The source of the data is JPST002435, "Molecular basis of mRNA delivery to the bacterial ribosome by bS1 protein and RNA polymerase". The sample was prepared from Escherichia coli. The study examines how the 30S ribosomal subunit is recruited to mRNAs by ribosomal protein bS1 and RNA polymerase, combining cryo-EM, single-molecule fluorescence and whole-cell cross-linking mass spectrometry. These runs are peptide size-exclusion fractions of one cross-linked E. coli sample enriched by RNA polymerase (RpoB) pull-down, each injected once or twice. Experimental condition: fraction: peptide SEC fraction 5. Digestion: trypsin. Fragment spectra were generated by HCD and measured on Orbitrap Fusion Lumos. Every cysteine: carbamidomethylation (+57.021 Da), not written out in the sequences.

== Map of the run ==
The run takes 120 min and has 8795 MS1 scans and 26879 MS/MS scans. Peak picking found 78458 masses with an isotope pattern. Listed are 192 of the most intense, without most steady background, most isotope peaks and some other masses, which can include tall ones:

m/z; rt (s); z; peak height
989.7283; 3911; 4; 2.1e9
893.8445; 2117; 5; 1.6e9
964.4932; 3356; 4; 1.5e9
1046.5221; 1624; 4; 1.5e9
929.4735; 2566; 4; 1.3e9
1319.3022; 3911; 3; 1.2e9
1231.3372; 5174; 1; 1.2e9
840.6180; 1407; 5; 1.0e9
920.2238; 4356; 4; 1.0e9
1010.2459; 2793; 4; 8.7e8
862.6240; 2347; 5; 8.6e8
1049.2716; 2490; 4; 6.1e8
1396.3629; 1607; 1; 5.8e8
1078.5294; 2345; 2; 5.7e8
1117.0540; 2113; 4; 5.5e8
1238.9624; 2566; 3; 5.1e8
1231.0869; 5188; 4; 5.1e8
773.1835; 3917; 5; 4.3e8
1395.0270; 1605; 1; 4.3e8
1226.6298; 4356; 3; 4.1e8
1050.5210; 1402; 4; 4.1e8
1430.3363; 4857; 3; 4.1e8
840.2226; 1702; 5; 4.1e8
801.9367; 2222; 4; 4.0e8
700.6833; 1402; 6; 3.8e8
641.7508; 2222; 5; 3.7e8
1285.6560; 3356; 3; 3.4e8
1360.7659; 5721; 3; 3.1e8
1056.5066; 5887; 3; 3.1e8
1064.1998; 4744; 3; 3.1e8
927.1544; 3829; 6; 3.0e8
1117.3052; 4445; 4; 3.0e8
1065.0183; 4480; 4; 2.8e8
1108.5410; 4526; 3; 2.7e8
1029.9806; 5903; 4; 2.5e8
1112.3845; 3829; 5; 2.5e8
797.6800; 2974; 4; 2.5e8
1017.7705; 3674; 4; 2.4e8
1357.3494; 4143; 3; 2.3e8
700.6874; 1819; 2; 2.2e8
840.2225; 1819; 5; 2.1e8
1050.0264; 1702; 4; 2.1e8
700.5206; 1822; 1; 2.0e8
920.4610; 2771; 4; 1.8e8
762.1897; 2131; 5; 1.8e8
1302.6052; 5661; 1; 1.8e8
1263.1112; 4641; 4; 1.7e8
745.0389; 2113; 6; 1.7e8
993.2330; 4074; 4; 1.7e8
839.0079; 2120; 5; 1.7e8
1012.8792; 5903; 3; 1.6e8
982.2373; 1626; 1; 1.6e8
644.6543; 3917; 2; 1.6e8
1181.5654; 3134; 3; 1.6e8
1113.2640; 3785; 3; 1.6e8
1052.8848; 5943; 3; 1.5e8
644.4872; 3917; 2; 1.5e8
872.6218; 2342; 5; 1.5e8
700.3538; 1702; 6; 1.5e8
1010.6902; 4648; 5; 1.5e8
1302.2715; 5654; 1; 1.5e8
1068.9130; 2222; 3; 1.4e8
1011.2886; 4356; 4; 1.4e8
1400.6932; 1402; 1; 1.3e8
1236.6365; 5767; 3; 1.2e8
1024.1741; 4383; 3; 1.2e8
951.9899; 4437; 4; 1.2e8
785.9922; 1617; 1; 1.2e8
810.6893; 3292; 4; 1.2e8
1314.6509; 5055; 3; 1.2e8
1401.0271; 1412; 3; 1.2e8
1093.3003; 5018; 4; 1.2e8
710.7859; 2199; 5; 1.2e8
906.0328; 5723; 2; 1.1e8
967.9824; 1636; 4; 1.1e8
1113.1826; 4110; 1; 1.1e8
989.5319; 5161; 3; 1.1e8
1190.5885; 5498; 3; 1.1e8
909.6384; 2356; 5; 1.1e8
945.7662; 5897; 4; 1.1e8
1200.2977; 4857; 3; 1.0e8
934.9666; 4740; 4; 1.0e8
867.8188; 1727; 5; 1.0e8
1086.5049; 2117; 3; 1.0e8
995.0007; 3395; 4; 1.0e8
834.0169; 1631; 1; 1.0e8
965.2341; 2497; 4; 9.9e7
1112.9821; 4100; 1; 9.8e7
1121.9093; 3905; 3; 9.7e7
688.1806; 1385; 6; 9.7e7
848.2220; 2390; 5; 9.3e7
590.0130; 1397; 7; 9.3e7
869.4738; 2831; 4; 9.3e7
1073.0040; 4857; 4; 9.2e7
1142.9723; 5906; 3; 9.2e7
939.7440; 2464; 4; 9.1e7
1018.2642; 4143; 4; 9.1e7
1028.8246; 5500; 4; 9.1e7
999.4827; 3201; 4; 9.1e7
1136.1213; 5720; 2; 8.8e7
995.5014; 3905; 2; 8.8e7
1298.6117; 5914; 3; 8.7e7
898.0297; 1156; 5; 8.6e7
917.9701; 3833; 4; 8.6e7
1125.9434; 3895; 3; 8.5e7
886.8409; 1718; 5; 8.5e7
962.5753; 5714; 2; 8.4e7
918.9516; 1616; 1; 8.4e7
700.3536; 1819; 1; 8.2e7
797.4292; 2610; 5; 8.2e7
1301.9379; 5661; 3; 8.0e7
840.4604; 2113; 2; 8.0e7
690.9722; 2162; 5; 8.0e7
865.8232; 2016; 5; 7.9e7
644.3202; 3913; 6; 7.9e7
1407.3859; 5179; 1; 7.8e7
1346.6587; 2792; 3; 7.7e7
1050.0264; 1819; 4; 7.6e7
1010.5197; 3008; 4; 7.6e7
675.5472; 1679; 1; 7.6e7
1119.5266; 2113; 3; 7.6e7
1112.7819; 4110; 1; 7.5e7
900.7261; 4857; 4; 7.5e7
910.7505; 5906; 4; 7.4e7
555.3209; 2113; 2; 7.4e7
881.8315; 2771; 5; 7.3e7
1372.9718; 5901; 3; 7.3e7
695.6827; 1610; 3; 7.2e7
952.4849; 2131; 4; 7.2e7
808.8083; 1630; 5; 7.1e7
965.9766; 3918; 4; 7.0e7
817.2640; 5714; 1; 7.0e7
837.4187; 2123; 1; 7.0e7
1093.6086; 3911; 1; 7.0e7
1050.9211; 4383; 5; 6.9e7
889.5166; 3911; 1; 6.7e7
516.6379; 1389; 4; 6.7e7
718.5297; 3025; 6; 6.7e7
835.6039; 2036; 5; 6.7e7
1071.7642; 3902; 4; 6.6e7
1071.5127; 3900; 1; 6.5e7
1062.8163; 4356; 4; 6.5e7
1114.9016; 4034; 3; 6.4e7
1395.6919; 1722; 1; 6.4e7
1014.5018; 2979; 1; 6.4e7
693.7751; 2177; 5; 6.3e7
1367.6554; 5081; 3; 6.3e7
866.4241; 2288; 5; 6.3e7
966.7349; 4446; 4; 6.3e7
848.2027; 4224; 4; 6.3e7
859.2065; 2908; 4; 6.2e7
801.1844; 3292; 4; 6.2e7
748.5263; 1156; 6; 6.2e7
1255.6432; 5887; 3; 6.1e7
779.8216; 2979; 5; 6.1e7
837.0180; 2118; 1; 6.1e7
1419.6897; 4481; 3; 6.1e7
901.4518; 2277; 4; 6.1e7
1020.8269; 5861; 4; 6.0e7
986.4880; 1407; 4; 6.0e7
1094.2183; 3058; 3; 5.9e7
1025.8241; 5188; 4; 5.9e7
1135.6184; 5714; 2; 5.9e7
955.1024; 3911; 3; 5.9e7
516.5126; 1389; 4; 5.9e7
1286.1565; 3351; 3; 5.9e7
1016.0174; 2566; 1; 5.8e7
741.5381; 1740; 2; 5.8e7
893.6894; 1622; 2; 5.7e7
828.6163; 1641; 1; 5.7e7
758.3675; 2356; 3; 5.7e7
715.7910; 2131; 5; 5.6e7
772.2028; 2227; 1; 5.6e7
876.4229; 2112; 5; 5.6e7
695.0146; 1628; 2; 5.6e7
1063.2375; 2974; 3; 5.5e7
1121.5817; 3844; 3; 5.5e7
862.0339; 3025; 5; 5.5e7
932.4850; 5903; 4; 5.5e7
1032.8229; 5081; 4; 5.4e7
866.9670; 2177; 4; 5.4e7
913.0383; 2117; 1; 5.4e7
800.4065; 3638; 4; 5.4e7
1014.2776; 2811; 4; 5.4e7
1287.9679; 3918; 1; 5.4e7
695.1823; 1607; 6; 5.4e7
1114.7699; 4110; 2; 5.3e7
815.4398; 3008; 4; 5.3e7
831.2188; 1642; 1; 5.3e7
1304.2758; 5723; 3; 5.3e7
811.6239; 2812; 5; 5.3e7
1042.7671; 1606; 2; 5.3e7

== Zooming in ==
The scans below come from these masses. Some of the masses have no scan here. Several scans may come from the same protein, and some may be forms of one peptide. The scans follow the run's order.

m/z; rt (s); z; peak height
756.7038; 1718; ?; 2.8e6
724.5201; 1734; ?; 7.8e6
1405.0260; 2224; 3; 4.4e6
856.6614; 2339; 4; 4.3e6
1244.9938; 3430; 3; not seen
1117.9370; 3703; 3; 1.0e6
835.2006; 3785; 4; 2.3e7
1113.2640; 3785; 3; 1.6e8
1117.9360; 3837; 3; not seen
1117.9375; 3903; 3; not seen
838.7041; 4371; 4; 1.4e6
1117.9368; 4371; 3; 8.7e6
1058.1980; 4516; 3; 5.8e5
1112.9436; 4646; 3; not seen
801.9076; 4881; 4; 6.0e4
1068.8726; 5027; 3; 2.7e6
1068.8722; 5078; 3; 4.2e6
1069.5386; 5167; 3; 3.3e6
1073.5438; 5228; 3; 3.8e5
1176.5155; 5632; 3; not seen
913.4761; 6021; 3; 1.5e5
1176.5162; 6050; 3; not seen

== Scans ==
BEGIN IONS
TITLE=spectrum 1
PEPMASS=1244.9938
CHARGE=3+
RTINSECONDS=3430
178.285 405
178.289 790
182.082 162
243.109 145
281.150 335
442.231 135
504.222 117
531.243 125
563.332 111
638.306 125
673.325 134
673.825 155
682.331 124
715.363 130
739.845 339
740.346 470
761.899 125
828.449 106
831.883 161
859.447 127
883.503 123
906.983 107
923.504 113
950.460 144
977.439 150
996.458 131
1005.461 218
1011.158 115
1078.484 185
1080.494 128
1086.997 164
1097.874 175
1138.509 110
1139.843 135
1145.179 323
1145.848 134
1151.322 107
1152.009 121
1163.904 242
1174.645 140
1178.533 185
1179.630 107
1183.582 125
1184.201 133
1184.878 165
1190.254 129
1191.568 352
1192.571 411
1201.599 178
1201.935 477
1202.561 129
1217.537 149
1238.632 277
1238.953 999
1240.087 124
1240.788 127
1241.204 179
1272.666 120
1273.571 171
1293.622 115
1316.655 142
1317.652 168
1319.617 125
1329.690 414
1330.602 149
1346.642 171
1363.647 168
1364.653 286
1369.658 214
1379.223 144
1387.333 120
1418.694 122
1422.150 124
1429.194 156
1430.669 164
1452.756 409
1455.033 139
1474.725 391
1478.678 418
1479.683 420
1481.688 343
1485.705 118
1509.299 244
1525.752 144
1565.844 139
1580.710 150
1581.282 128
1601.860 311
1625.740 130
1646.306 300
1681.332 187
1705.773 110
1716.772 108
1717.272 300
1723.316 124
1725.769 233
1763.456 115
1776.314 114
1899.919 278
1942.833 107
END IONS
Ion assignments: y8 at 883.503 | y19^2 at 923.504 | y24^2 at 1179.630 | y26^2 at 1272.666 | y27^2 at 1329.690 | y28^2 at 1379.223 | y29^2 at 1452.756 | y31^2 at 1565.844 | b6 at 531.243 | b8 at 715.363 | b9 at 828.449 | b28-NH3^2 at 1316.655
Assignment: GESTGVALIFVNGEGENVIGIHAGANAALSPALVEAQR with an M+1 precursor
Match confidence: 0.90
Could also be: none found
From: Ribokinase (rbsK, P0A9J7)

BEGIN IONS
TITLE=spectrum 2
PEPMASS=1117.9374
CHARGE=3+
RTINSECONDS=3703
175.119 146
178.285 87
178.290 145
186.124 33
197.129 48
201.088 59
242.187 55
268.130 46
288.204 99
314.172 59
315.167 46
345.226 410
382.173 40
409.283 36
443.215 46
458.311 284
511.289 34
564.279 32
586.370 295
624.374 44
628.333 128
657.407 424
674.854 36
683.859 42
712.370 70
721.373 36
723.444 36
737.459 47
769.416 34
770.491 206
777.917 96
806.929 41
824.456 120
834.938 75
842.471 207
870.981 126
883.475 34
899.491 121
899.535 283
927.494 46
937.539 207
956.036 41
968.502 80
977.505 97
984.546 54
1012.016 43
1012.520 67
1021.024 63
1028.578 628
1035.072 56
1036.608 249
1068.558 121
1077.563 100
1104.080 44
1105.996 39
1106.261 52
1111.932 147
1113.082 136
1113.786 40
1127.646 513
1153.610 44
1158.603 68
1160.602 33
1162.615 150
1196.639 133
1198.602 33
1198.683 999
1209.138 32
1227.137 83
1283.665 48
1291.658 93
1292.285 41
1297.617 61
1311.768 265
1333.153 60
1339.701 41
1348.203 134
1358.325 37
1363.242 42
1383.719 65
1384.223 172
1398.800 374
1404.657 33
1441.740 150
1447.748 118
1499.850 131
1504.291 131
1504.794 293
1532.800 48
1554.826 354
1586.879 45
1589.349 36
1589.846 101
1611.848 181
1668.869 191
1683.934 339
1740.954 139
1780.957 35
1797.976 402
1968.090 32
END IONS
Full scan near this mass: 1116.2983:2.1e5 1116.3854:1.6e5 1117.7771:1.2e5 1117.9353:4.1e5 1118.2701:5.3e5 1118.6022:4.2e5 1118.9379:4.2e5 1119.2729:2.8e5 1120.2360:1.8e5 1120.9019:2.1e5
Ion assignments: nothing assigned
Assignment: no reliable match

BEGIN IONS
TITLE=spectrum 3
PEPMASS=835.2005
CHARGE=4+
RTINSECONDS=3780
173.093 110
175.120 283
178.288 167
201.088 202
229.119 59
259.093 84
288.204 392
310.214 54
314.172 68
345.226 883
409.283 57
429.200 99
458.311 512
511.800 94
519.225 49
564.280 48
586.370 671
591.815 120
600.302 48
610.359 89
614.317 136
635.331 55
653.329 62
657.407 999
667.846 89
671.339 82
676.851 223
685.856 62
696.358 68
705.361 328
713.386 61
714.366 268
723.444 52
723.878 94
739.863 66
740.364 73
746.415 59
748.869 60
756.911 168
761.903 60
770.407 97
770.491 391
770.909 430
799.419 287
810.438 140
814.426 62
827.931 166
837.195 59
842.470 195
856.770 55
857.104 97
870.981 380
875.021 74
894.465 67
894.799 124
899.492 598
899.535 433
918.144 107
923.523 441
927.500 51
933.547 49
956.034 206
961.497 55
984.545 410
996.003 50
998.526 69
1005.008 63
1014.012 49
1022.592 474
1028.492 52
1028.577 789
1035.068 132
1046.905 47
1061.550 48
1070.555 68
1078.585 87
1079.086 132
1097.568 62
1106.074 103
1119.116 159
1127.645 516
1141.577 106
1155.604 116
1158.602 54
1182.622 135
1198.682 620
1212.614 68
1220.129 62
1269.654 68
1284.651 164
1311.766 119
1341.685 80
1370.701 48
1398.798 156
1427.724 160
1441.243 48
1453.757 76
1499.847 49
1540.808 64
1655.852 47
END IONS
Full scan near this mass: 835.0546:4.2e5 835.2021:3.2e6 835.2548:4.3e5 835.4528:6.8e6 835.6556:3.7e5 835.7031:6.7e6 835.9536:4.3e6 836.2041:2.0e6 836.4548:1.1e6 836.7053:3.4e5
Ion assignments: y1 at 175.120 | y2 at 288.204 | y3 at 345.226 | y4 at 458.311 | y5 at 586.370 | y6 at 657.407 | y7 at 770.491 | y8 at 899.535 | y9 at 1028.577 | y10 at 1127.645 | y11 at 1198.682 | y12 at 1311.766 | y13 at 1398.798 | y14 at 1499.847 | y16^2 at 842.470 | y17^2 at 870.981 | y18^2 at 899.492 | y19^2 at 956.034 | y20^2 at 984.545 | y21^2 at 1035.068 | y22^2 at 1078.585 | y23^2 at 1158.602 | y30^4 at 756.911 | b2 at 201.088 | b3 at 314.172 | b4 at 429.200 | b6 at 614.317 | b8 at 810.438 | b9 at 923.523 | b10 at 1022.592 | b10^2 at 511.800 | b11 at 1182.622 | b11^2 at 591.815 | b12 at 1269.654 | b12^2 at 635.331 | b13 at 1370.701 | b13^2 at 685.856 | b14 at 1427.724 | b14^2 at 714.366 | b15 at 1540.808 | b15^2 at 770.909 | b16^2 at 799.419 | b17^2 at 827.931 | b21^2 at 1014.012 | b22^2 at 1070.555 | b23^2 at 1106.074 | b24^2 at 1155.604 | b25^2 at 1220.129 | b26^2 at 1284.651 | b13-H2O^2 at 676.851 | b14-H2O^2 at 705.361 | b15-H2O^2 at 761.903 | b20-H2O^2 at 961.497 | b21-H2O^2 at 1005.008 | b22-H2O^2 at 1061.550 | b23-NH3^2 at 1097.568 | a2 at 173.093 | internal LD at 229.119 | internal EE at 259.093 | internal PVI at 310.214 | internal PVIV at 409.283 | y22^2 isotope at 1079.086
Assignment: AELDGKPVIVCSTGIGGPSTSIAVEELAQLGIR
Match confidence: 0.99
Could also be: none found
From: Uridine phosphorylase (udp, P12758)

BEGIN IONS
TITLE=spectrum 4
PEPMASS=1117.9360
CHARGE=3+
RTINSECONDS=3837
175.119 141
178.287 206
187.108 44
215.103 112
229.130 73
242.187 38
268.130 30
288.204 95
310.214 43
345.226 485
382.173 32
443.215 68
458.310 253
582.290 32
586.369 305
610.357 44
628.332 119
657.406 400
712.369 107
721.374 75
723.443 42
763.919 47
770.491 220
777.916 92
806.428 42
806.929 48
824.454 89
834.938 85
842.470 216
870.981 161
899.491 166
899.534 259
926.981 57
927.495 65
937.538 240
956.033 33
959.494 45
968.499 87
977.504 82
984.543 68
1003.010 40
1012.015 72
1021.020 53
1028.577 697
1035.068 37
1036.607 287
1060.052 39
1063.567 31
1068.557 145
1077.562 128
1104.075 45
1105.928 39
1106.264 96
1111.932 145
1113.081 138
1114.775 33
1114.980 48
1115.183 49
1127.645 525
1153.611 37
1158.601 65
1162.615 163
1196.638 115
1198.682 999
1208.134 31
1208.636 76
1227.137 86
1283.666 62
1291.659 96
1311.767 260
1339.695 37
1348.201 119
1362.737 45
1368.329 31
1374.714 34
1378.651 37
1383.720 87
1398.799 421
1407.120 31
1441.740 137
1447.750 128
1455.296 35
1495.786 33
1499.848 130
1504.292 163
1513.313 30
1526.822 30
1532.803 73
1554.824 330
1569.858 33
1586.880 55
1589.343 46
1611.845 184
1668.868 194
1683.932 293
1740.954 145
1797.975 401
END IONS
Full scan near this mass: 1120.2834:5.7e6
Relative to scan 3, the neutral mass is about 14.01 Da heavier. Shared peaks include scan 3's y14, y16^2, y17^2, y18^2, y19^2, y20^2, y21^2 and y23^2. Shifted by that mass: scan 3's b2 to 215.103, b4 to 443.215, b6 to 628.332, b8 to 824.454, b9 to 937.538.
Ion assignments: y1 at 175.119 | y2 at 288.204 | y3 at 345.226 | y4 at 458.310 | y5 at 586.369 | y6 at 657.406 | y7 at 770.491 | y8 at 899.534 | y9 at 1028.577 | y10 at 1127.645 | y11 at 1198.682 | y12 at 1311.767 | y13 at 1398.799 | y14 at 1499.848 | y15 at 1586.880 | y16 at 1683.932 | y16^2 at 842.470 | y17 at 1740.954 | y17^2 at 870.981 | y18 at 1797.975 | y18^2 at 899.491 | y19^2 at 956.033 | y20^2 at 984.543 | y21^2 at 1035.068 | y23^2 at 1158.601 | y24^2 at 1208.134 | y27^2 at 1362.737 | y29^2 at 1455.296 | b2 at 215.103 | b4 at 443.215 | b6 at 628.332 | b8 at 824.454 | b9 at 937.538 | b10 at 1036.607 | b11 at 1196.638 | b12 at 1283.666 | b14 at 1441.740 | b14^2 at 721.374 | b15 at 1554.824 | b15^2 at 777.916 | b16 at 1611.845 | b16^2 at 806.428 | b17 at 1668.868 | b17^2 at 834.938 | b19^2 at 926.981 | b20^2 at 977.504 | b21^2 at 1021.020 | b22^2 at 1077.562 | b23^2 at 1113.081 | b24^2 at 1162.615 | b25^2 at 1227.137 | b26^2 at 1291.659 | b27^2 at 1348.201 | b28^2 at 1383.720 | b29^2 at 1447.750 | b30^2 at 1504.292 | b31^2 at 1532.803 | b32^2 at 1589.343 | y15-NH3 at 1569.858 | b14-H2O^2 at 712.369 | b20-H2O^2 at 968.499 | b21-H2O^2 at 1012.015 | b22-H2O^2 at 1068.557 | b23-H2O^2 at 1104.075 | b24-H2O^2 at 1153.611 | b27-NH3^2 at 1339.695 | b28-H2O^2 at 1374.714 | b30-NH3^2 at 1495.786 | a2 at 187.108 | a15 at 1526.822 | precursor-H2O^3 at 1111.932 | internal PVI at 310.214 | b16^2 isotope at 806.929 | y24^2 isotope at 1208.636
Assignment: AE[+14.0157]LDGKPVIVCSTGIGGPSTSIAVEELAQLGIR
Match confidence: 0.85
Could also be: none found
From: Uridine phosphorylase (udp, P12758)

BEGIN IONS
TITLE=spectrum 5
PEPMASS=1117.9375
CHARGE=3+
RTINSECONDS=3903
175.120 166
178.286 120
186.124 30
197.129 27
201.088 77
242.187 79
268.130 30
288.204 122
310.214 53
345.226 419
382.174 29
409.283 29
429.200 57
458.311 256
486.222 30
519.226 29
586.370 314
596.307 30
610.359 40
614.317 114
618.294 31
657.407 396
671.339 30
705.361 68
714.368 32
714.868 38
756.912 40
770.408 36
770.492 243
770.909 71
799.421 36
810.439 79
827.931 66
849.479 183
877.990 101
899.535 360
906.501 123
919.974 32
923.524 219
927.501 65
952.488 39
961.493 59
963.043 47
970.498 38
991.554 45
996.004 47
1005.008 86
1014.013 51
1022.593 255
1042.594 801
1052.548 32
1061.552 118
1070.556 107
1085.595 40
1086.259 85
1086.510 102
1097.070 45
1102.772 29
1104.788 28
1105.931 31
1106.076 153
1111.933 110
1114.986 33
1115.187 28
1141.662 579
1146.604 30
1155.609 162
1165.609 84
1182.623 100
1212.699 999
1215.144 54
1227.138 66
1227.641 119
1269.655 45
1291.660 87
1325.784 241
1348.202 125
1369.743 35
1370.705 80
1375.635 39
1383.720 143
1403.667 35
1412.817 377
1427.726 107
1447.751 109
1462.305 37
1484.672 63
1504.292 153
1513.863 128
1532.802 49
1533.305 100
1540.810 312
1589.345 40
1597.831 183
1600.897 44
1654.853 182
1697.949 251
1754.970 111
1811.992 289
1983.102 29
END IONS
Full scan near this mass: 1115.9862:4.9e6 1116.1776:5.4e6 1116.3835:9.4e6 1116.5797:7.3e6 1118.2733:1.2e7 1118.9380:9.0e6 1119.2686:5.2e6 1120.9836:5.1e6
The same precursor as scan 4. A modification may sit on another residue here, which would move the fragments between the two sites. Shared peaks include scan 4's y1, y2, y3, y4, y5, y6, y7 and y8.
Ion assignments: y1 at 175.120 | y2 at 288.204 | y3 at 345.226 | y4 at 458.311 | y5 at 586.370 | y6 at 657.407 | y7 at 770.492 | y8 at 899.535 | y9 at 1042.594 | y10 at 1141.662 | y11 at 1212.699 | y12 at 1325.784 | y13 at 1412.817 | y14 at 1513.863 | y15 at 1600.897 | y16 at 1697.949 | y16^2 at 849.479 | y17 at 1754.970 | y17^2 at 877.990 | y18 at 1811.992 | y18^2 at 906.501 | y19^2 at 963.043 | y20^2 at 991.554 | y22^2 at 1085.595 | y23^2 at 1165.609 | y24^2 at 1215.144 | y27^2 at 1369.743 | y29^2 at 1462.305 | b2 at 201.088 | b4 at 429.200 | b5 at 486.222 | b6 at 614.317 | b8 at 810.439 | b9 at 923.524 | b10 at 1022.593 | b11 at 1182.623 | b12 at 1269.655 | b13 at 1370.705 | b14 at 1427.726 | b14^2 at 714.368 | b15 at 1540.810 | b15^2 at 770.909 | b16 at 1597.831 | b16^2 at 799.421 | b17 at 1654.853 | b17^2 at 827.931 | b19^2 at 919.974 | b20^2 at 970.498 | b21^2 at 1014.013 | b22^2 at 1070.556 | b23^2 at 1106.076 | b24^2 at 1155.609 | b25^2 at 1227.138 | b26^2 at 1291.660 | b27^2 at 1348.202 | b28^2 at 1383.720 | b29^2 at 1447.751 | b30^2 at 1504.292 | b31^2 at 1532.802 | b32^2 at 1589.345 | b6-H2O at 596.307 | b14-H2O^2 at 705.361 | b20-H2O^2 at 961.493 | b21-H2O^2 at 1005.008 | b22-H2O^2 at 1061.552 | b23-H2O^2 at 1097.070 | b24-H2O^2 at 1146.604 | precursor-H2O^3 at 1111.933 | internal GK at 186.124 | internal PV at 197.129 | internal PVI at 310.214 | internal PVIV at 409.283 | b14^2 isotope at 714.868 | b25^2 isotope at 1227.641 | b31^2 isotope at 1533.305
Assignment: AELDGKPVIVCSTGIGGPSTSIAVE[+14.0157]ELAQLGIR
Match confidence: 0.90
Could also be: none found
From: Uridine phosphorylase (udp, P12758)

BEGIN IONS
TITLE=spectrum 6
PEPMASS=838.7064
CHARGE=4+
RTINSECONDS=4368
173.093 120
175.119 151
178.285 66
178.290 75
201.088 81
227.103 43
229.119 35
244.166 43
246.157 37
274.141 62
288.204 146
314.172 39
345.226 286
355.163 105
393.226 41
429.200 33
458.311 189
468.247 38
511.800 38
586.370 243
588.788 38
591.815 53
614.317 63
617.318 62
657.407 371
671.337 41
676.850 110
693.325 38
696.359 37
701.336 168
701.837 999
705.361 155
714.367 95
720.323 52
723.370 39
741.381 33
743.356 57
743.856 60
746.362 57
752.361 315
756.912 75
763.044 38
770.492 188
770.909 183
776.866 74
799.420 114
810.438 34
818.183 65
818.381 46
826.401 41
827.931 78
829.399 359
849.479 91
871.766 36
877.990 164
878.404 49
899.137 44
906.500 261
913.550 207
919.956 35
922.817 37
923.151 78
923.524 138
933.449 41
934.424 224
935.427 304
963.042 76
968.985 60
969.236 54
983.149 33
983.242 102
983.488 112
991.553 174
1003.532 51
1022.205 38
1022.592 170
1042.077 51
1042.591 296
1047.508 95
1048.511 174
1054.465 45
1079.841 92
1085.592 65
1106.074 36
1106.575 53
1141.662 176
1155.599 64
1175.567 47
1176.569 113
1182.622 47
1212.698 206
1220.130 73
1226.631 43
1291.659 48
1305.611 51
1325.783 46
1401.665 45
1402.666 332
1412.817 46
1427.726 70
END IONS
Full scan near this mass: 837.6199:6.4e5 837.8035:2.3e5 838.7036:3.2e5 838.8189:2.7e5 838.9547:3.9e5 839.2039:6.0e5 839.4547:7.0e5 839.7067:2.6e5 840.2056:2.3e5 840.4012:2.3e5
Same neutral mass as scan 5, at another charge, but 8 min later. A modification may sit on another residue here, which would move the fragments between the two sites. Shared peaks include scan 5's y12, y13, y16^2, y17^2, y18^2, y19^2, y20^2 and y22^2.
Ion assignments: y1 at 175.119 | y2 at 288.204 | y3 at 345.226 | y4 at 458.311 | y5 at 586.370 | y6 at 657.407 | y7 at 770.492 | y8 at 913.550 | y9 at 1042.591 | y10 at 1141.662 | y11 at 1212.698 | y12 at 1325.783 | y13 at 1412.817 | y16^2 at 849.479 | y17^2 at 877.990 | y18^2 at 906.500 | y19^2 at 963.042 | y20^2 at 991.553 | y21^2 at 1042.077 | y22^2 at 1085.592 | b2 at 201.088 | b3 at 314.172 | b4 at 429.200 | b6 at 614.317 | b8 at 810.438 | b9 at 923.524 | b10 at 1022.592 | b10^2 at 511.800 | b11 at 1182.622 | b11^2 at 591.815 | b14 at 1427.726 | b14^2 at 714.367 | b15^2 at 770.909 | b16^2 at 799.420 | b17^2 at 827.931 | b23^2 at 1106.074 | b24^2 at 1155.599 | b25^2 at 1220.130 | b26^2 at 1291.659 | b13-H2O^2 at 676.850 | b14-H2O^2 at 705.361 | a2 at 173.093 | internal LD at 229.119 | b23^2 isotope at 1106.575
Assignment: AELDGKPVIVCSTGIGGPSTSIAVEE[+14.0157]LAQLGIR
Match confidence: 0.90
Could also be: none found
From: Uridine phosphorylase (udp, P12758)

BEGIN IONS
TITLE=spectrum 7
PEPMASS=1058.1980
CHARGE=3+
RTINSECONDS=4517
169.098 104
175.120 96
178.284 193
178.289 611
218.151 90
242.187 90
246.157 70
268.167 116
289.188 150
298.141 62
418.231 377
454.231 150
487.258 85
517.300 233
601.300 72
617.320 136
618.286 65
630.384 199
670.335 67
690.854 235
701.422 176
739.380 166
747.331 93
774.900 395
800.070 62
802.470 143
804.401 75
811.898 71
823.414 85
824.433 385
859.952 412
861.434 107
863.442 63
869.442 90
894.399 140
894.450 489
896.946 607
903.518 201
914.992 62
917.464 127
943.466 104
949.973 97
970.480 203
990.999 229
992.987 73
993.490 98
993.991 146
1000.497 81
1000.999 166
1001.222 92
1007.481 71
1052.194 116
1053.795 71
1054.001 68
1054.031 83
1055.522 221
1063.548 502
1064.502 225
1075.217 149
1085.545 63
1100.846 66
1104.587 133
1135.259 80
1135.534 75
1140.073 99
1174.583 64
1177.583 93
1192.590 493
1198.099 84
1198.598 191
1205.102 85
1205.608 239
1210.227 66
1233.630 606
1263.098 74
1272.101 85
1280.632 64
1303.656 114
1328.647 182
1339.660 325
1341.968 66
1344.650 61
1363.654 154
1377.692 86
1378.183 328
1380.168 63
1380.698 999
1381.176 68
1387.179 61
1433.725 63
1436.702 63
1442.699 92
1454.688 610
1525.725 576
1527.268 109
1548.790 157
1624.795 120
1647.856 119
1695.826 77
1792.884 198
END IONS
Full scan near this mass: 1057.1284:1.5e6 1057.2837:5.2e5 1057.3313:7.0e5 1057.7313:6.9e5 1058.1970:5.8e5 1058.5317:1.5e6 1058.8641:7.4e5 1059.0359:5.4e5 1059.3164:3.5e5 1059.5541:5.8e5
Ion assignments: y2 at 218.151 | y3 at 289.188 | y4 at 418.231 | y5 at 517.300 | y6 at 630.384 | y7 at 701.422 | y8 at 802.470 | y9 at 903.518 | y10 at 1063.548 | y11 at 1192.590 | y12 at 1339.660 | y12^2 at 670.335 | y13 at 1454.688 | y14 at 1525.725 | y15 at 1624.795 | y16 at 1695.826 | y17 at 1792.884 | y17^2 at 896.946 | y18^2 at 970.480 | y21^2 at 1140.073 | b8 at 823.414 | b9 at 894.450 | b11 at 1104.587 | b12 at 1233.630 | b12^2 at 617.320 | b13 at 1380.698 | b13^2 at 690.854 | b14^2 at 739.380 | b15 at 1548.790 | b15^2 at 774.900 | b16 at 1647.856 | b16^2 at 824.433 | b17^2 at 859.952 | b18^2 at 917.464 | b19^2 at 990.999 | b20^2 at 1055.522 | b21^2 at 1135.534 | b24^2 at 1272.101 | b25^2 at 1328.647 | b26^2 at 1378.183 | b27^2 at 1442.699 | y11-H2O at 1174.583 | b24-H2O^2 at 1263.098 | precursor-H2O^3 at 1052.194 | internal AP at 169.098 | internal PAV at 268.167 | internal PAVAD at 454.231 | internal PLEF at 487.258 | internal PAVADF at 601.300
Assignment: LD[-18.0106]GASLHFAPLEFPAVADFECTTALVEAAK
Match confidence: 0.50
Could also be: LDGAS[-18.0106]LHFAPLEFPAVADFECTTALVEAAK (confidence 0.35)
Positional isomers that this scan does not fully resolve.
From: Uridine phosphorylase (udp, P12758)

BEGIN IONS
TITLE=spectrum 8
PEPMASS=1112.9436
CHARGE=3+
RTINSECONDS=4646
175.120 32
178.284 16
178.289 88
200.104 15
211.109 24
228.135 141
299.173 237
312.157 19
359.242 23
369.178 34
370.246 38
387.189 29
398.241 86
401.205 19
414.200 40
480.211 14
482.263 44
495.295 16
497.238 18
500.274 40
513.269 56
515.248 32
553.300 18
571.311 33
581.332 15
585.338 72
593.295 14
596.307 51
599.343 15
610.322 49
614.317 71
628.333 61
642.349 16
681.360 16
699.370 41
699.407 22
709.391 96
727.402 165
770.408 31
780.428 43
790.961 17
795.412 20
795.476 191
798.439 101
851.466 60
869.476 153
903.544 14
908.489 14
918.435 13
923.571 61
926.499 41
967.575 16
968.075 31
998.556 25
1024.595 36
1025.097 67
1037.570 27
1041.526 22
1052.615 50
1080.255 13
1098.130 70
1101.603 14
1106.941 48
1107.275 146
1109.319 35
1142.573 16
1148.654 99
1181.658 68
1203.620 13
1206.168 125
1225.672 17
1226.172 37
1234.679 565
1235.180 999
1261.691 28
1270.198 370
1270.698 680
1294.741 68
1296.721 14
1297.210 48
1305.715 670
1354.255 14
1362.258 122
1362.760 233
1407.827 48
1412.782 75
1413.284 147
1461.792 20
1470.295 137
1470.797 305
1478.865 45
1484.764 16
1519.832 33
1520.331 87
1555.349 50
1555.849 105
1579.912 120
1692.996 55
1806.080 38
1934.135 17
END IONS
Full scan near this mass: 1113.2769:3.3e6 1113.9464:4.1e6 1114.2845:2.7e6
Ion assignments: y1 at 175.120 | y3 at 359.242 | y5 at 585.338 | y7 at 795.476 | y8 at 923.571 | y9 at 1052.615 | y10 at 1181.658 | y11 at 1294.741 | y12 at 1407.827 | y13 at 1478.865 | y14 at 1579.912 | y15 at 1692.996 | y16 at 1806.080 | y16^2 at 903.544 | y18 at 1934.135 | y18^2 at 967.575 | y19^2 at 1024.595 | y20^2 at 1098.130 | y21^2 at 1148.654 | y22^2 at 1206.168 | y23^2 at 1234.679 | y24^2 at 1270.198 | y25^2 at 1305.715 | y26^2 at 1362.258 | y27^2 at 1412.782 | y28^2 at 1470.295 | y29^2 at 1519.832 | y30^2 at 1555.349 | b2 at 228.135 | b3 at 299.173 | b4 at 398.241 | b5 at 513.269 | b6 at 614.317 | b7 at 727.402 | b8 at 798.439 | b9 at 869.476 | b10 at 926.499 | b11 at 1041.526 | b12 at 1142.573 | y23-H2O^2 at 1225.672 | y23-NH3^2 at 1226.172 | y24-NH3^2 at 1261.691 | y25-H2O^2 at 1296.721 | y25-NH3^2 at 1297.210 | y28-NH3^2 at 1461.792 | b2-NH3 at 211.109 | b6-H2O at 596.307 | b7-H2O at 709.391 | b8-H2O at 780.428 | b9-H2O at 851.466 | b10-H2O at 908.489 | a4 at 370.246 | a7 at 699.407 | precursor-H2O^3 at 1106.941 | precursor-NH3^3 at 1107.275 | internal QA at 200.104 | internal EEK-H2O at 369.178 | internal EEK at 387.189 | internal DTIA at 401.205 | internal QAVD at 414.200 | internal LEEK at 500.274 | y18^2 isotope at 968.075 | y19^2 isotope at 1025.097 | y23^2 isotope at 1235.180 | y24^2 isotope at 1270.698 | y26^2 isotope at 1362.760 | y27^2 isotope at 1413.284 | y28^2 isotope at 1470.797 | y29^2 isotope at 1520.331 | y30^2 isotope at 1555.849
Assignment: VQAVDTIAAGDTFNGALITALLEEKPLPEAIR
Match confidence: 0.99
Could also be: none found
From: Ribokinase (rbsK, P0A9J7)

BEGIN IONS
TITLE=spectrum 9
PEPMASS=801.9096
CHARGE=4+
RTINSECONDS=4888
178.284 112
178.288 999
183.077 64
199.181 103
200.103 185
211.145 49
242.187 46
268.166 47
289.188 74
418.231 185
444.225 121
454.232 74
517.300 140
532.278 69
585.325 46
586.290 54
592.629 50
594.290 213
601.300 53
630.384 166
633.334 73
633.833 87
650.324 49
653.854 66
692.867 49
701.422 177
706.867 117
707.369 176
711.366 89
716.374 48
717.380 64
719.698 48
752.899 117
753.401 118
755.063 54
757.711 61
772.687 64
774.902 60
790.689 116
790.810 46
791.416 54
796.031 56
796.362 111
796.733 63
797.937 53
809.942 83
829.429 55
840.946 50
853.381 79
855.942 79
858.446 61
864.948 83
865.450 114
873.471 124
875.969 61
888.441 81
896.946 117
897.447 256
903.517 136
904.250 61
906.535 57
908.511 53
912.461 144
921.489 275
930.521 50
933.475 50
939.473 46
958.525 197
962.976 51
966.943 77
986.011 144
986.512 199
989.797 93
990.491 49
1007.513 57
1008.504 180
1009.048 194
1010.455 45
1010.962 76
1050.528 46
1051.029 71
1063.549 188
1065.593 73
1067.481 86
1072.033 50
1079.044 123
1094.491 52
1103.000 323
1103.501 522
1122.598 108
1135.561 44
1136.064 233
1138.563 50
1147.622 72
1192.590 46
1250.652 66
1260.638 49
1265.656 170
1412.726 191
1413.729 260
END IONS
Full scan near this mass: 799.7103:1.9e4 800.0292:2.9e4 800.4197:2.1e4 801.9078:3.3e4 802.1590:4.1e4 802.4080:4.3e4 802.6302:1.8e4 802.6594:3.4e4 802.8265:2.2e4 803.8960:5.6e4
Ion assignments: y3 at 289.188 | y4 at 418.231 | y5 at 517.300 | y6 at 630.384 | y7 at 701.422 | y9 at 903.517 | y10 at 1063.549 | y10^2 at 532.278 | y11 at 1192.590 | y17^2 at 896.946 | b9 at 912.461 | b11 at 1122.598 | b12 at 1265.656 | b12^2 at 633.334 | b13 at 1412.726 | b13^2 at 706.867 | b17^2 at 875.969 | b18^2 at 933.475 | y17-NH3^2 at 888.441 | y21-NH3^2 at 1138.563 | internal PAV at 268.166 | internal PAVAD at 454.232 | internal PAVADF at 601.300 | b12^2 isotope at 633.833 | b13^2 isotope at 707.369 | b13 isotope at 1413.729
Assignment: LDGASLHFAPLE[+14.0157]FPAVADFECTTALVEAAK
Match confidence: 0.40
Could also be: none found
From: Uridine phosphorylase (udp, P12758), if the peptide is right

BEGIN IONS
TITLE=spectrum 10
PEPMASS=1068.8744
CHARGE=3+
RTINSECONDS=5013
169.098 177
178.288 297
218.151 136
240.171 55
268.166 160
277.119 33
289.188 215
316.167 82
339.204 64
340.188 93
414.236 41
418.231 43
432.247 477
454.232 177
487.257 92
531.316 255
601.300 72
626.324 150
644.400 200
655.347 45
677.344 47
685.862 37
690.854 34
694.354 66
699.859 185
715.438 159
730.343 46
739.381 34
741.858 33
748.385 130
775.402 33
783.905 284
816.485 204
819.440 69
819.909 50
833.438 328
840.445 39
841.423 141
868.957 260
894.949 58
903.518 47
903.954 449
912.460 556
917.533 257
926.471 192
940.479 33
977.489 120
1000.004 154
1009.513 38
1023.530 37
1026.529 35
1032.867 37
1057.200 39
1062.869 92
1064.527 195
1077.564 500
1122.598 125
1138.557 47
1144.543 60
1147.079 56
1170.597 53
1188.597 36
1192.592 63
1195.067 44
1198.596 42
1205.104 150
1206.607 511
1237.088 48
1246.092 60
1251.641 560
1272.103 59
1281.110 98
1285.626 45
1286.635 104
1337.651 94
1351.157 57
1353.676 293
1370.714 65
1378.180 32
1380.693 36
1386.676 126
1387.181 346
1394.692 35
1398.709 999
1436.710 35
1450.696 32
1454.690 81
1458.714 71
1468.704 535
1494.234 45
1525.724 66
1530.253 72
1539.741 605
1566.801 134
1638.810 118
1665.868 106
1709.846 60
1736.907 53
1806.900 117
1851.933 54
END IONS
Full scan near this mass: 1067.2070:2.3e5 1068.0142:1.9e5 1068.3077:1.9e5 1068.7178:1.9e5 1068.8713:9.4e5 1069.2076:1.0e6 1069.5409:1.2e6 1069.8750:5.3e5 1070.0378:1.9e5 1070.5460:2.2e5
Ion assignments: y2 at 218.151 | y3 at 289.188 | y4 at 432.247 | y5 at 531.316 | y6 at 644.400 | y7 at 715.438 | y8 at 816.485 | y9 at 917.533 | y10 at 1077.564 | y11 at 1206.607 | y12 at 1353.676 | y12^2 at 677.344 | y13 at 1468.704 | y14 at 1539.741 | y15 at 1638.810 | y15^2 at 819.909 | y16 at 1709.846 | y17 at 1806.900 | y17^2 at 903.954 | y18^2 at 977.489 | y21^2 at 1147.079 | b7 at 694.354 | b8 at 841.423 | b9 at 912.460 | b10 at 1009.513 | b11 at 1122.598 | b12 at 1251.641 | b12^2 at 626.324 | b13 at 1398.709 | b13^2 at 699.859 | b14^2 at 748.385 | b15 at 1566.801 | b15^2 at 783.905 | b16 at 1665.868 | b16^2 at 833.438 | b17 at 1736.907 | b17^2 at 868.957 | b18 at 1851.933 | b18^2 at 926.471 | b19^2 at 1000.004 | b20^2 at 1064.527 | b21^2 at 1144.543 | b22^2 at 1195.067 | b24^2 at 1281.110 | b25^2 at 1337.651 | b26^2 at 1387.181 | b27^2 at 1458.714 | b28^2 at 1494.234 | y4-H2O at 414.236 | y11-H2O at 1188.597 | y13-H2O at 1450.696 | y17-H2O^2 at 894.949 | y21-NH3^2 at 1138.557 | b13-H2O at 1380.693 | b13-H2O^2 at 690.854 | b14-H2O^2 at 739.381 | b24-H2O^2 at 1272.103 | b26-H2O^2 at 1378.180 | a13 at 1370.714 | precursor-H2O^3 at 1062.869 | internal AP at 169.098 | internal PAV at 268.166 | internal EF at 277.119 | internal FAP at 316.167 | internal PAVA at 339.204 | internal PLE at 340.188 | internal PAVAD at 454.232 | internal PLEF at 487.257 | internal PAVADF at 601.300 | internal PLEFPA at 655.347
Assignment: LDGASLHFAPLEFPAVADFECTTALVE[+14.0157]AAK
Match confidence: 0.90
Could also be: none found
From: Uridine phosphorylase (udp, P12758)

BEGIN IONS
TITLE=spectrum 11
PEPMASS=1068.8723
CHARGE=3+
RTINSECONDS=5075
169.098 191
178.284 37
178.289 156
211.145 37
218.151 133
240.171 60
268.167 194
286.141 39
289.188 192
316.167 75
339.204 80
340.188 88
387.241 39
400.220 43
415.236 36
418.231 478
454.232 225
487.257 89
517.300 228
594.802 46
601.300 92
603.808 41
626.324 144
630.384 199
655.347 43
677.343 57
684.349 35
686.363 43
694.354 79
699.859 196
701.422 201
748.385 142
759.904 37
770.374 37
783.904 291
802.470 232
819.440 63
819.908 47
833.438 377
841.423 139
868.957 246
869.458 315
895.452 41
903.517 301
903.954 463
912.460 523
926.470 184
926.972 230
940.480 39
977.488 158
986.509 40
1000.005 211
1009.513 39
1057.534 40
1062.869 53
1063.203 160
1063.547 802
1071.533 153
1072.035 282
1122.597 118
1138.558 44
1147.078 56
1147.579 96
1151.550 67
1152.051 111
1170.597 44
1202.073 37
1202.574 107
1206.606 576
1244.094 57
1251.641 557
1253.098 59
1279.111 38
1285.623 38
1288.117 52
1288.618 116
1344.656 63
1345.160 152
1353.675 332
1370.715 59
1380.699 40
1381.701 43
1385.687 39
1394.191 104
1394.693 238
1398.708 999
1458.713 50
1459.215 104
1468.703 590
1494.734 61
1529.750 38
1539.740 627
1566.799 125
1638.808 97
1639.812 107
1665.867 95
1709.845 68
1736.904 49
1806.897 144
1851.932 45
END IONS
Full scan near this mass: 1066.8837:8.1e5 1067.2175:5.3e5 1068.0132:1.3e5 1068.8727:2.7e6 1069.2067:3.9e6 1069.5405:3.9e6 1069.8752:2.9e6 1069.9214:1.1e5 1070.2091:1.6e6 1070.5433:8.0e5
The same precursor as scan 10. A modification may sit on another residue here, which would move the fragments between the two sites. The peaks in common include scan 10's y14, y15, y15^2, y16, y17, y17^2, y18^2 and y21^2.
Ion assignments: y2 at 218.151 | y3 at 289.188 | y4 at 418.231 | y5 at 517.300 | y6 at 630.384 | y7 at 701.422 | y8 at 802.470 | y9 at 903.517 | y10 at 1063.547 | y11 at 1206.606 | y11^2 at 603.808 | y12 at 1353.675 | y12^2 at 677.343 | y13 at 1468.703 | y14 at 1539.740 | y14^2 at 770.374 | y15 at 1638.808 | y15^2 at 819.908 | y16 at 1709.845 | y17 at 1806.897 | y17^2 at 903.954 | y18^2 at 977.488 | y21^2 at 1147.078 | b3 at 286.141 | b7 at 694.354 | b8 at 841.423 | b9 at 912.460 | b10 at 1009.513 | b11 at 1122.597 | b12 at 1251.641 | b12^2 at 626.324 | b13 at 1398.708 | b13^2 at 699.859 | b14^2 at 748.385 | b15 at 1566.799 | b15^2 at 783.904 | b16 at 1665.867 | b16^2 at 833.438 | b17 at 1736.904 | b17^2 at 868.957 | b18 at 1851.932 | b18^2 at 926.470 | b19^2 at 1000.005 | b20^2 at 1071.533 | b21^2 at 1151.550 | b22^2 at 1202.073 | b24^2 at 1288.117 | b25^2 at 1344.656 | b26^2 at 1394.191 | b27^2 at 1458.713 | b29^2 at 1529.750 | y4-H2O at 400.220 | y11-H2O^2 at 594.802 | y21-NH3^2 at 1138.558 | b13-H2O at 1380.699 | b24-H2O^2 at 1279.111 | a13 at 1370.715 | precursor-H2O^3 at 1062.869 | precursor-NH3^3 at 1063.203 | internal AP at 169.098 | internal PL at 211.145 | internal PAV at 268.167 | internal FAP at 316.167 | internal PAVA at 339.204 | internal PLE at 340.188 | internal FPAV at 415.236 | internal PAVAD at 454.232 | internal PLEF at 487.257 | internal PAVADF at 601.300 | internal PLEFPA at 655.347 | b17^2 isotope at 869.458 | b18^2 isotope at 926.972 | b20^2 isotope at 1072.035 | y21^2 isotope at 1147.579 | b21^2 isotope at 1152.051 | b24^2 isotope at 1288.618 | b25^2 isotope at 1345.160 | b13-H2O isotope at 1381.701 | b26^2 isotope at 1394.693 | b27^2 isotope at 1459.215 | y15 isotope at 1639.812
Assignment: LDGASLHFAPLEFPAVADFE[+14.0157]CTTALVEAAK
Match confidence: 0.90
Could also be: none found
From: Uridine phosphorylase (udp, P12758)

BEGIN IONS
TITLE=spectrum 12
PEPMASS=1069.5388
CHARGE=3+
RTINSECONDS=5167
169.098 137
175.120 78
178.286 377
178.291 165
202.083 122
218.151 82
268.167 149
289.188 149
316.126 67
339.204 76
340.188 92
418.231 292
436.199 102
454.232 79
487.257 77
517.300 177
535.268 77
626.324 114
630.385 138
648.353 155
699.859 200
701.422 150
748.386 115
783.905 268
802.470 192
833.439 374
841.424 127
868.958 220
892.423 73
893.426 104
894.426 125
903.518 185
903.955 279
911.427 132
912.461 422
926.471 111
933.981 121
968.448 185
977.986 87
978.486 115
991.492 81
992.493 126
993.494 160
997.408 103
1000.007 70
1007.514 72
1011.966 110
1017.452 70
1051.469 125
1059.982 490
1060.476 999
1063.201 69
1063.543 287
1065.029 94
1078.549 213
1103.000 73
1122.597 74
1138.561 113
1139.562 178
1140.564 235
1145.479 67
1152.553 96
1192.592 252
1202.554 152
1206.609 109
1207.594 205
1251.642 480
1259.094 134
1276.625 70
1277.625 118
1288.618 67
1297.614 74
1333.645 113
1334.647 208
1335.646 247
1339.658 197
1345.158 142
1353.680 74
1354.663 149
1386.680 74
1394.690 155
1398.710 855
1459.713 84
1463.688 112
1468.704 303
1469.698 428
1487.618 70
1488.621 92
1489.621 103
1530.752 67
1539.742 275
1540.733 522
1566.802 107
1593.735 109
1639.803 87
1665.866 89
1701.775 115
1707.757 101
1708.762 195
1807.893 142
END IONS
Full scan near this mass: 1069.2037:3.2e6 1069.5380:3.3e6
Ion assignments: nothing assigned
Assignment: not identified

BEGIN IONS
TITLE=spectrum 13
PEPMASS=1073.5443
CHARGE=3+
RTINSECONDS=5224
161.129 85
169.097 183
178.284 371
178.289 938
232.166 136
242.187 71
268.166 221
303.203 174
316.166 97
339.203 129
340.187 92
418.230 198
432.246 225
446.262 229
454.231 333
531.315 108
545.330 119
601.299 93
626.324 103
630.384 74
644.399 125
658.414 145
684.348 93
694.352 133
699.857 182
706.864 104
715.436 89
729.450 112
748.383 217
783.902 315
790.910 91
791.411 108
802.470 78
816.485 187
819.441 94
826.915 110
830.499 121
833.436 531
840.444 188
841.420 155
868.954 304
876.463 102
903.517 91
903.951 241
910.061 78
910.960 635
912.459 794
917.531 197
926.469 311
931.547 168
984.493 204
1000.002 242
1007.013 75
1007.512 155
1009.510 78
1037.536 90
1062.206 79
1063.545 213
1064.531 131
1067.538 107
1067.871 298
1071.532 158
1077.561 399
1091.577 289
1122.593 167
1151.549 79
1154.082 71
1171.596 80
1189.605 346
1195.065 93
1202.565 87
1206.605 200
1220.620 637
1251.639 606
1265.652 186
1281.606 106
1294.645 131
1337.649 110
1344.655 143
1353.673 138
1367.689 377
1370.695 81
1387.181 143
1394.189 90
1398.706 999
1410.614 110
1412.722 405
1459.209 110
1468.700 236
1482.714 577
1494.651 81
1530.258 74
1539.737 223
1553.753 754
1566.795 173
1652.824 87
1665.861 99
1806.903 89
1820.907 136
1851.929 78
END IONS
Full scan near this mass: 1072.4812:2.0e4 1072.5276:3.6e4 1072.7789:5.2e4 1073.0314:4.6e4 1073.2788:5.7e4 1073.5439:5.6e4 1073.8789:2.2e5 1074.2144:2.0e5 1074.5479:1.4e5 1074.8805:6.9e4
Ion assignments: nothing assigned
Assignment: no confident match

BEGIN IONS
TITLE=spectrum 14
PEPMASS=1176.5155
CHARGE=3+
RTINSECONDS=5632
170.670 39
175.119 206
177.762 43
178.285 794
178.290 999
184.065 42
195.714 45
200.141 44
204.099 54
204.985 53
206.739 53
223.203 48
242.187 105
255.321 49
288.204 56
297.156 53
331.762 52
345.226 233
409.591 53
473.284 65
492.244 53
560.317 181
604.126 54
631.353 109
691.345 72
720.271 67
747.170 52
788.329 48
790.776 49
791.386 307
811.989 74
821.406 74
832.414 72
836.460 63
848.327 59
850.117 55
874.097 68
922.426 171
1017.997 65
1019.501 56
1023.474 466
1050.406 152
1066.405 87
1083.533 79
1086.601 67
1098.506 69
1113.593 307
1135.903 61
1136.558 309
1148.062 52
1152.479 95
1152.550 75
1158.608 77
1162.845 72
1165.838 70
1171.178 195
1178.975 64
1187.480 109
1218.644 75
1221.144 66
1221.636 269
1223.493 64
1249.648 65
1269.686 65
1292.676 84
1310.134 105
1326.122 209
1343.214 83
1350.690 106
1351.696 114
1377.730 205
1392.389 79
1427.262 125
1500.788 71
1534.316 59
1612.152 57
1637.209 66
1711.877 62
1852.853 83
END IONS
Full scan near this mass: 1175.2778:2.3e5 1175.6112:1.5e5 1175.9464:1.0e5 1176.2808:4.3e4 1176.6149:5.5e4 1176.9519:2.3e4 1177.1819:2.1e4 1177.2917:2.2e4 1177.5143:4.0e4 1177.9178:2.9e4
Ion assignments: y1 at 175.119 | y2 at 288.204 | y3 at 345.226 | y4 at 473.284 | y5 at 560.317 | y6 at 631.353 | y7 at 791.386 | y8 at 922.426 | y9 at 1023.474 | y10 at 1136.558 | y11 at 1249.648 | y12 at 1350.690 | b6 at 720.271 | b7 at 848.327 | b9 at 1050.406 | y12 isotope at 1351.696
Assignment: GSMEEWQAMGVMNYEM[+15.9949]ESATLLTMCASQGLR
Match confidence: 0.45
Could also be: GSMEEWQAMGVM[+15.9949]NYEMESATLLTMCASQGLR (confidence 0.35); GSMEEWQAM[+15.9949]GVMNYEMESATLLTMCASQGLR (confidence 0.15)
Positional isomers that this scan does not fully resolve.
From: Uridine phosphorylase (udp, P12758)

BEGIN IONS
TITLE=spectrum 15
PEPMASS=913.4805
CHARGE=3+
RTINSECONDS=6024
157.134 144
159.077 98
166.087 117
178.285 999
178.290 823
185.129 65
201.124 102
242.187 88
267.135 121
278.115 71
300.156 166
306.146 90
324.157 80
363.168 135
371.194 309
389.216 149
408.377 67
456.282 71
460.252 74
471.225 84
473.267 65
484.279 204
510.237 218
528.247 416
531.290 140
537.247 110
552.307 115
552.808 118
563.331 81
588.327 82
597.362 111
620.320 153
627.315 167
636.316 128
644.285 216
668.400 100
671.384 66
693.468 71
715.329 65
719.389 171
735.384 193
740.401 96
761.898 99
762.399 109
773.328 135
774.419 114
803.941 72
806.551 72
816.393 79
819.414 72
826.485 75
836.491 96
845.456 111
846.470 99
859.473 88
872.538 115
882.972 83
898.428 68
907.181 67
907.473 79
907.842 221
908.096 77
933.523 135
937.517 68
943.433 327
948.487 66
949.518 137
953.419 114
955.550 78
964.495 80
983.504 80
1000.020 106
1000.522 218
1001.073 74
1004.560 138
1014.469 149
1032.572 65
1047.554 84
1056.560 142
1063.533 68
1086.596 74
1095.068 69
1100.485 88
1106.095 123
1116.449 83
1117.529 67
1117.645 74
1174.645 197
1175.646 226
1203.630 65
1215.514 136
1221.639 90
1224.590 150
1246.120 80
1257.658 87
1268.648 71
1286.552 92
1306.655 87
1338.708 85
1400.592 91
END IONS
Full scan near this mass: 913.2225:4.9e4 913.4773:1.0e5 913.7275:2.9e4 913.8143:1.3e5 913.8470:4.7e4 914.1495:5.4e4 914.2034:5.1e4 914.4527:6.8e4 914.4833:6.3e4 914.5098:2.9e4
Ion assignments: y1 at 166.087 | y2 at 267.135 | y3 at 324.157 | y4 at 471.225 | y5 at 528.247 | y6 at 627.315 | y7 at 740.401 | b2 at 185.129 | b3 at 300.156 | b4 at 371.194 | b5 at 484.279 | b6 at 597.362 | b7 at 668.400 | b10 at 955.550 | b19^2 at 964.495 | b20^2 at 1000.020 | b21^2 at 1056.560 | b22^2 at 1106.095 | y3-H2O at 306.146 | y5-H2O at 510.237 | y16-NH3^2 at 819.414 | y19-H2O^2 at 983.504 | y25-H2O^2 at 1268.648 | b9-H2O at 836.491 | b21-H2O^2 at 1047.554 | a2 at 157.134 | a5 at 456.282 | precursor-H2O^3 at 907.473 | internal GFGT at 363.168 | b20^2 isotope at 1000.522
Assignment: ALDAIIASVTESLKEGDDVALVGFGTF
Match confidence: 0.99
Could also be: none found
From: DNA-binding protein HU-beta (hupB, P0ACF6)

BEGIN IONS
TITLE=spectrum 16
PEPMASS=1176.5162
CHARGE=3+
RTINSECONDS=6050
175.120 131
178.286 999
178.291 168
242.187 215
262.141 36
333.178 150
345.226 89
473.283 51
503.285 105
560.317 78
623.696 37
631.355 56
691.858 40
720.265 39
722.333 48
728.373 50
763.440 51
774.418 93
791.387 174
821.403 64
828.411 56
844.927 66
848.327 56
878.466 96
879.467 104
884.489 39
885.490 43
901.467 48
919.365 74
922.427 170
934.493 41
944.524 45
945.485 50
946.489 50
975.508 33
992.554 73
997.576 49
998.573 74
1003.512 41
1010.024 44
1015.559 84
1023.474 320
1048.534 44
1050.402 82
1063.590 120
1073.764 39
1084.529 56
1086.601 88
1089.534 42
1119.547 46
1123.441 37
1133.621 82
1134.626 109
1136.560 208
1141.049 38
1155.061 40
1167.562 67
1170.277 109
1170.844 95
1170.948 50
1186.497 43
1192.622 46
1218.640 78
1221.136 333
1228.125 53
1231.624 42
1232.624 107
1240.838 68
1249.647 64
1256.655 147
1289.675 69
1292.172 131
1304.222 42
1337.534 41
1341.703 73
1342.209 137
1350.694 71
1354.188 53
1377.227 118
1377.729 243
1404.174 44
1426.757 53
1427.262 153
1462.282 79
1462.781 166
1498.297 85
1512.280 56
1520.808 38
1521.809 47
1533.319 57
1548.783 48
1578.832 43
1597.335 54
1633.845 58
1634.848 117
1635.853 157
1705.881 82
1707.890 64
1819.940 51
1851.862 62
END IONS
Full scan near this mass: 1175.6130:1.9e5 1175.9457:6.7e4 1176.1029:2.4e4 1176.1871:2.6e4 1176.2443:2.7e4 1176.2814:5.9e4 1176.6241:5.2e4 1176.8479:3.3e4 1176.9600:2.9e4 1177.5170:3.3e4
Ion assignments: y1 at 175.120 | y3 at 345.226 | y4 at 473.283 | y5 at 560.317 | y6 at 631.355 | y7 at 791.387 | y8 at 922.427 | y9 at 1023.474 | y10 at 1136.560 | y11 at 1249.647 | y12 at 1350.694 | b6 at 720.265 | b7 at 848.327 | b8 at 919.365 | b9 at 1050.402 | b12 at 1337.534 | y11-H2O at 1231.624 | y11-NH3 at 1232.624 | precursor-NH3^3 at 1170.844
Assignment: GSMEEWQAMGVMNYEM[+15.9949]ESATLLTMCASQGLR
Match confidence: 0.85
Could also be: GSMEEWQAMGVM[+15.9949]NYEMESATLLTMCASQGLR (confidence 0.10)
Positional isomers that this scan does not fully resolve.
From: Uridine phosphorylase (udp, P12758)

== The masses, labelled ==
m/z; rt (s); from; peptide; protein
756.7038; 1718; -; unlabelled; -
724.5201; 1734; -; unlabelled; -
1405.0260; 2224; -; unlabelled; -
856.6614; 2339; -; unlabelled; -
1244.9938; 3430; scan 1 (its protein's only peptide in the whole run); GESTGVALIFVNGEGENVIGIHAGANAALSPALVEAQR with an M+1 precursor; rbsK (rests on one peptide)
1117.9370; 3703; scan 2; unlabelled; -
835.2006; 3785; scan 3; AELDGKPVIVCSTGIGGPSTSIAVEELAQLGIR; udp
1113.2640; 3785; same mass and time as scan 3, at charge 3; AELDGKPVIVCSTGIGGPSTSIAVEELAQLGIR; udp
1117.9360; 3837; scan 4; AE[+14.0157]LDGKPVIVCSTGIGGPSTSIAVEELAQLGIR; udp
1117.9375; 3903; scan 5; AELDGKPVIVCSTGIGGPSTSIAVE[+14.0157]ELAQLGIR; udp
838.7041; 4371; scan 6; AELDGKPVIVCSTGIGGPSTSIAVEE[+14.0157]LAQLGIR; udp
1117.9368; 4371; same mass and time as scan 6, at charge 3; AELDGKPVIVCSTGIGGPSTSIAVEE[+14.0157]LAQLGIR; udp
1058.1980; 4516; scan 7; LD[-18.0106]GASLHFAPLEFPAVADFECTTALVEAAK (site uncertain); udp
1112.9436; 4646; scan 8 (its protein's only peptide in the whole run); VQAVDTIAAGDTFNGALITALLEEKPLPEAIR; rbsK (rests on one peptide)
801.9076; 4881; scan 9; LDGASLHFAPLE[+14.0157]FPAVADFECTTALVEAAK (only a guess); udp, if the peptide is right
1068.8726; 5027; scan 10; LDGASLHFAPLEFPAVADFECTTALVE[+14.0157]AAK; udp
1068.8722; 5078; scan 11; LDGASLHFAPLEFPAVADFE[+14.0157]CTTALVEAAK; udp
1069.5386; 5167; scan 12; unlabelled; -
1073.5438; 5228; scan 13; unlabelled; -
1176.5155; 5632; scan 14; GSMEEWQAMGVMNYEM[+15.9949]ESATLLTMCASQGLR (site uncertain); udp
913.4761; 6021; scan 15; ALDAIIASVTESLKEGDDVALVGFGTF; hupB
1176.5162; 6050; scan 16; GSMEEWQAMGVMNYEM[+15.9949]ESATLLTMCASQGLR (site uncertain); udp

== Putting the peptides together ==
- Scans 1 and 8: 2 peptides of Ribokinase (rbsK, P0A9J7). These scans cover residues 92-129 and 245-276 of its 309 residues.
- Scans 3, 4, 5, 6, 7, 10, 11, 14 and 16: 3 peptides of Uridine phosphorylase (udp, P12758). These scans cover residues 55-87, 116-145 and 182-212 of its 253 residues. Scan 9 may belong here too.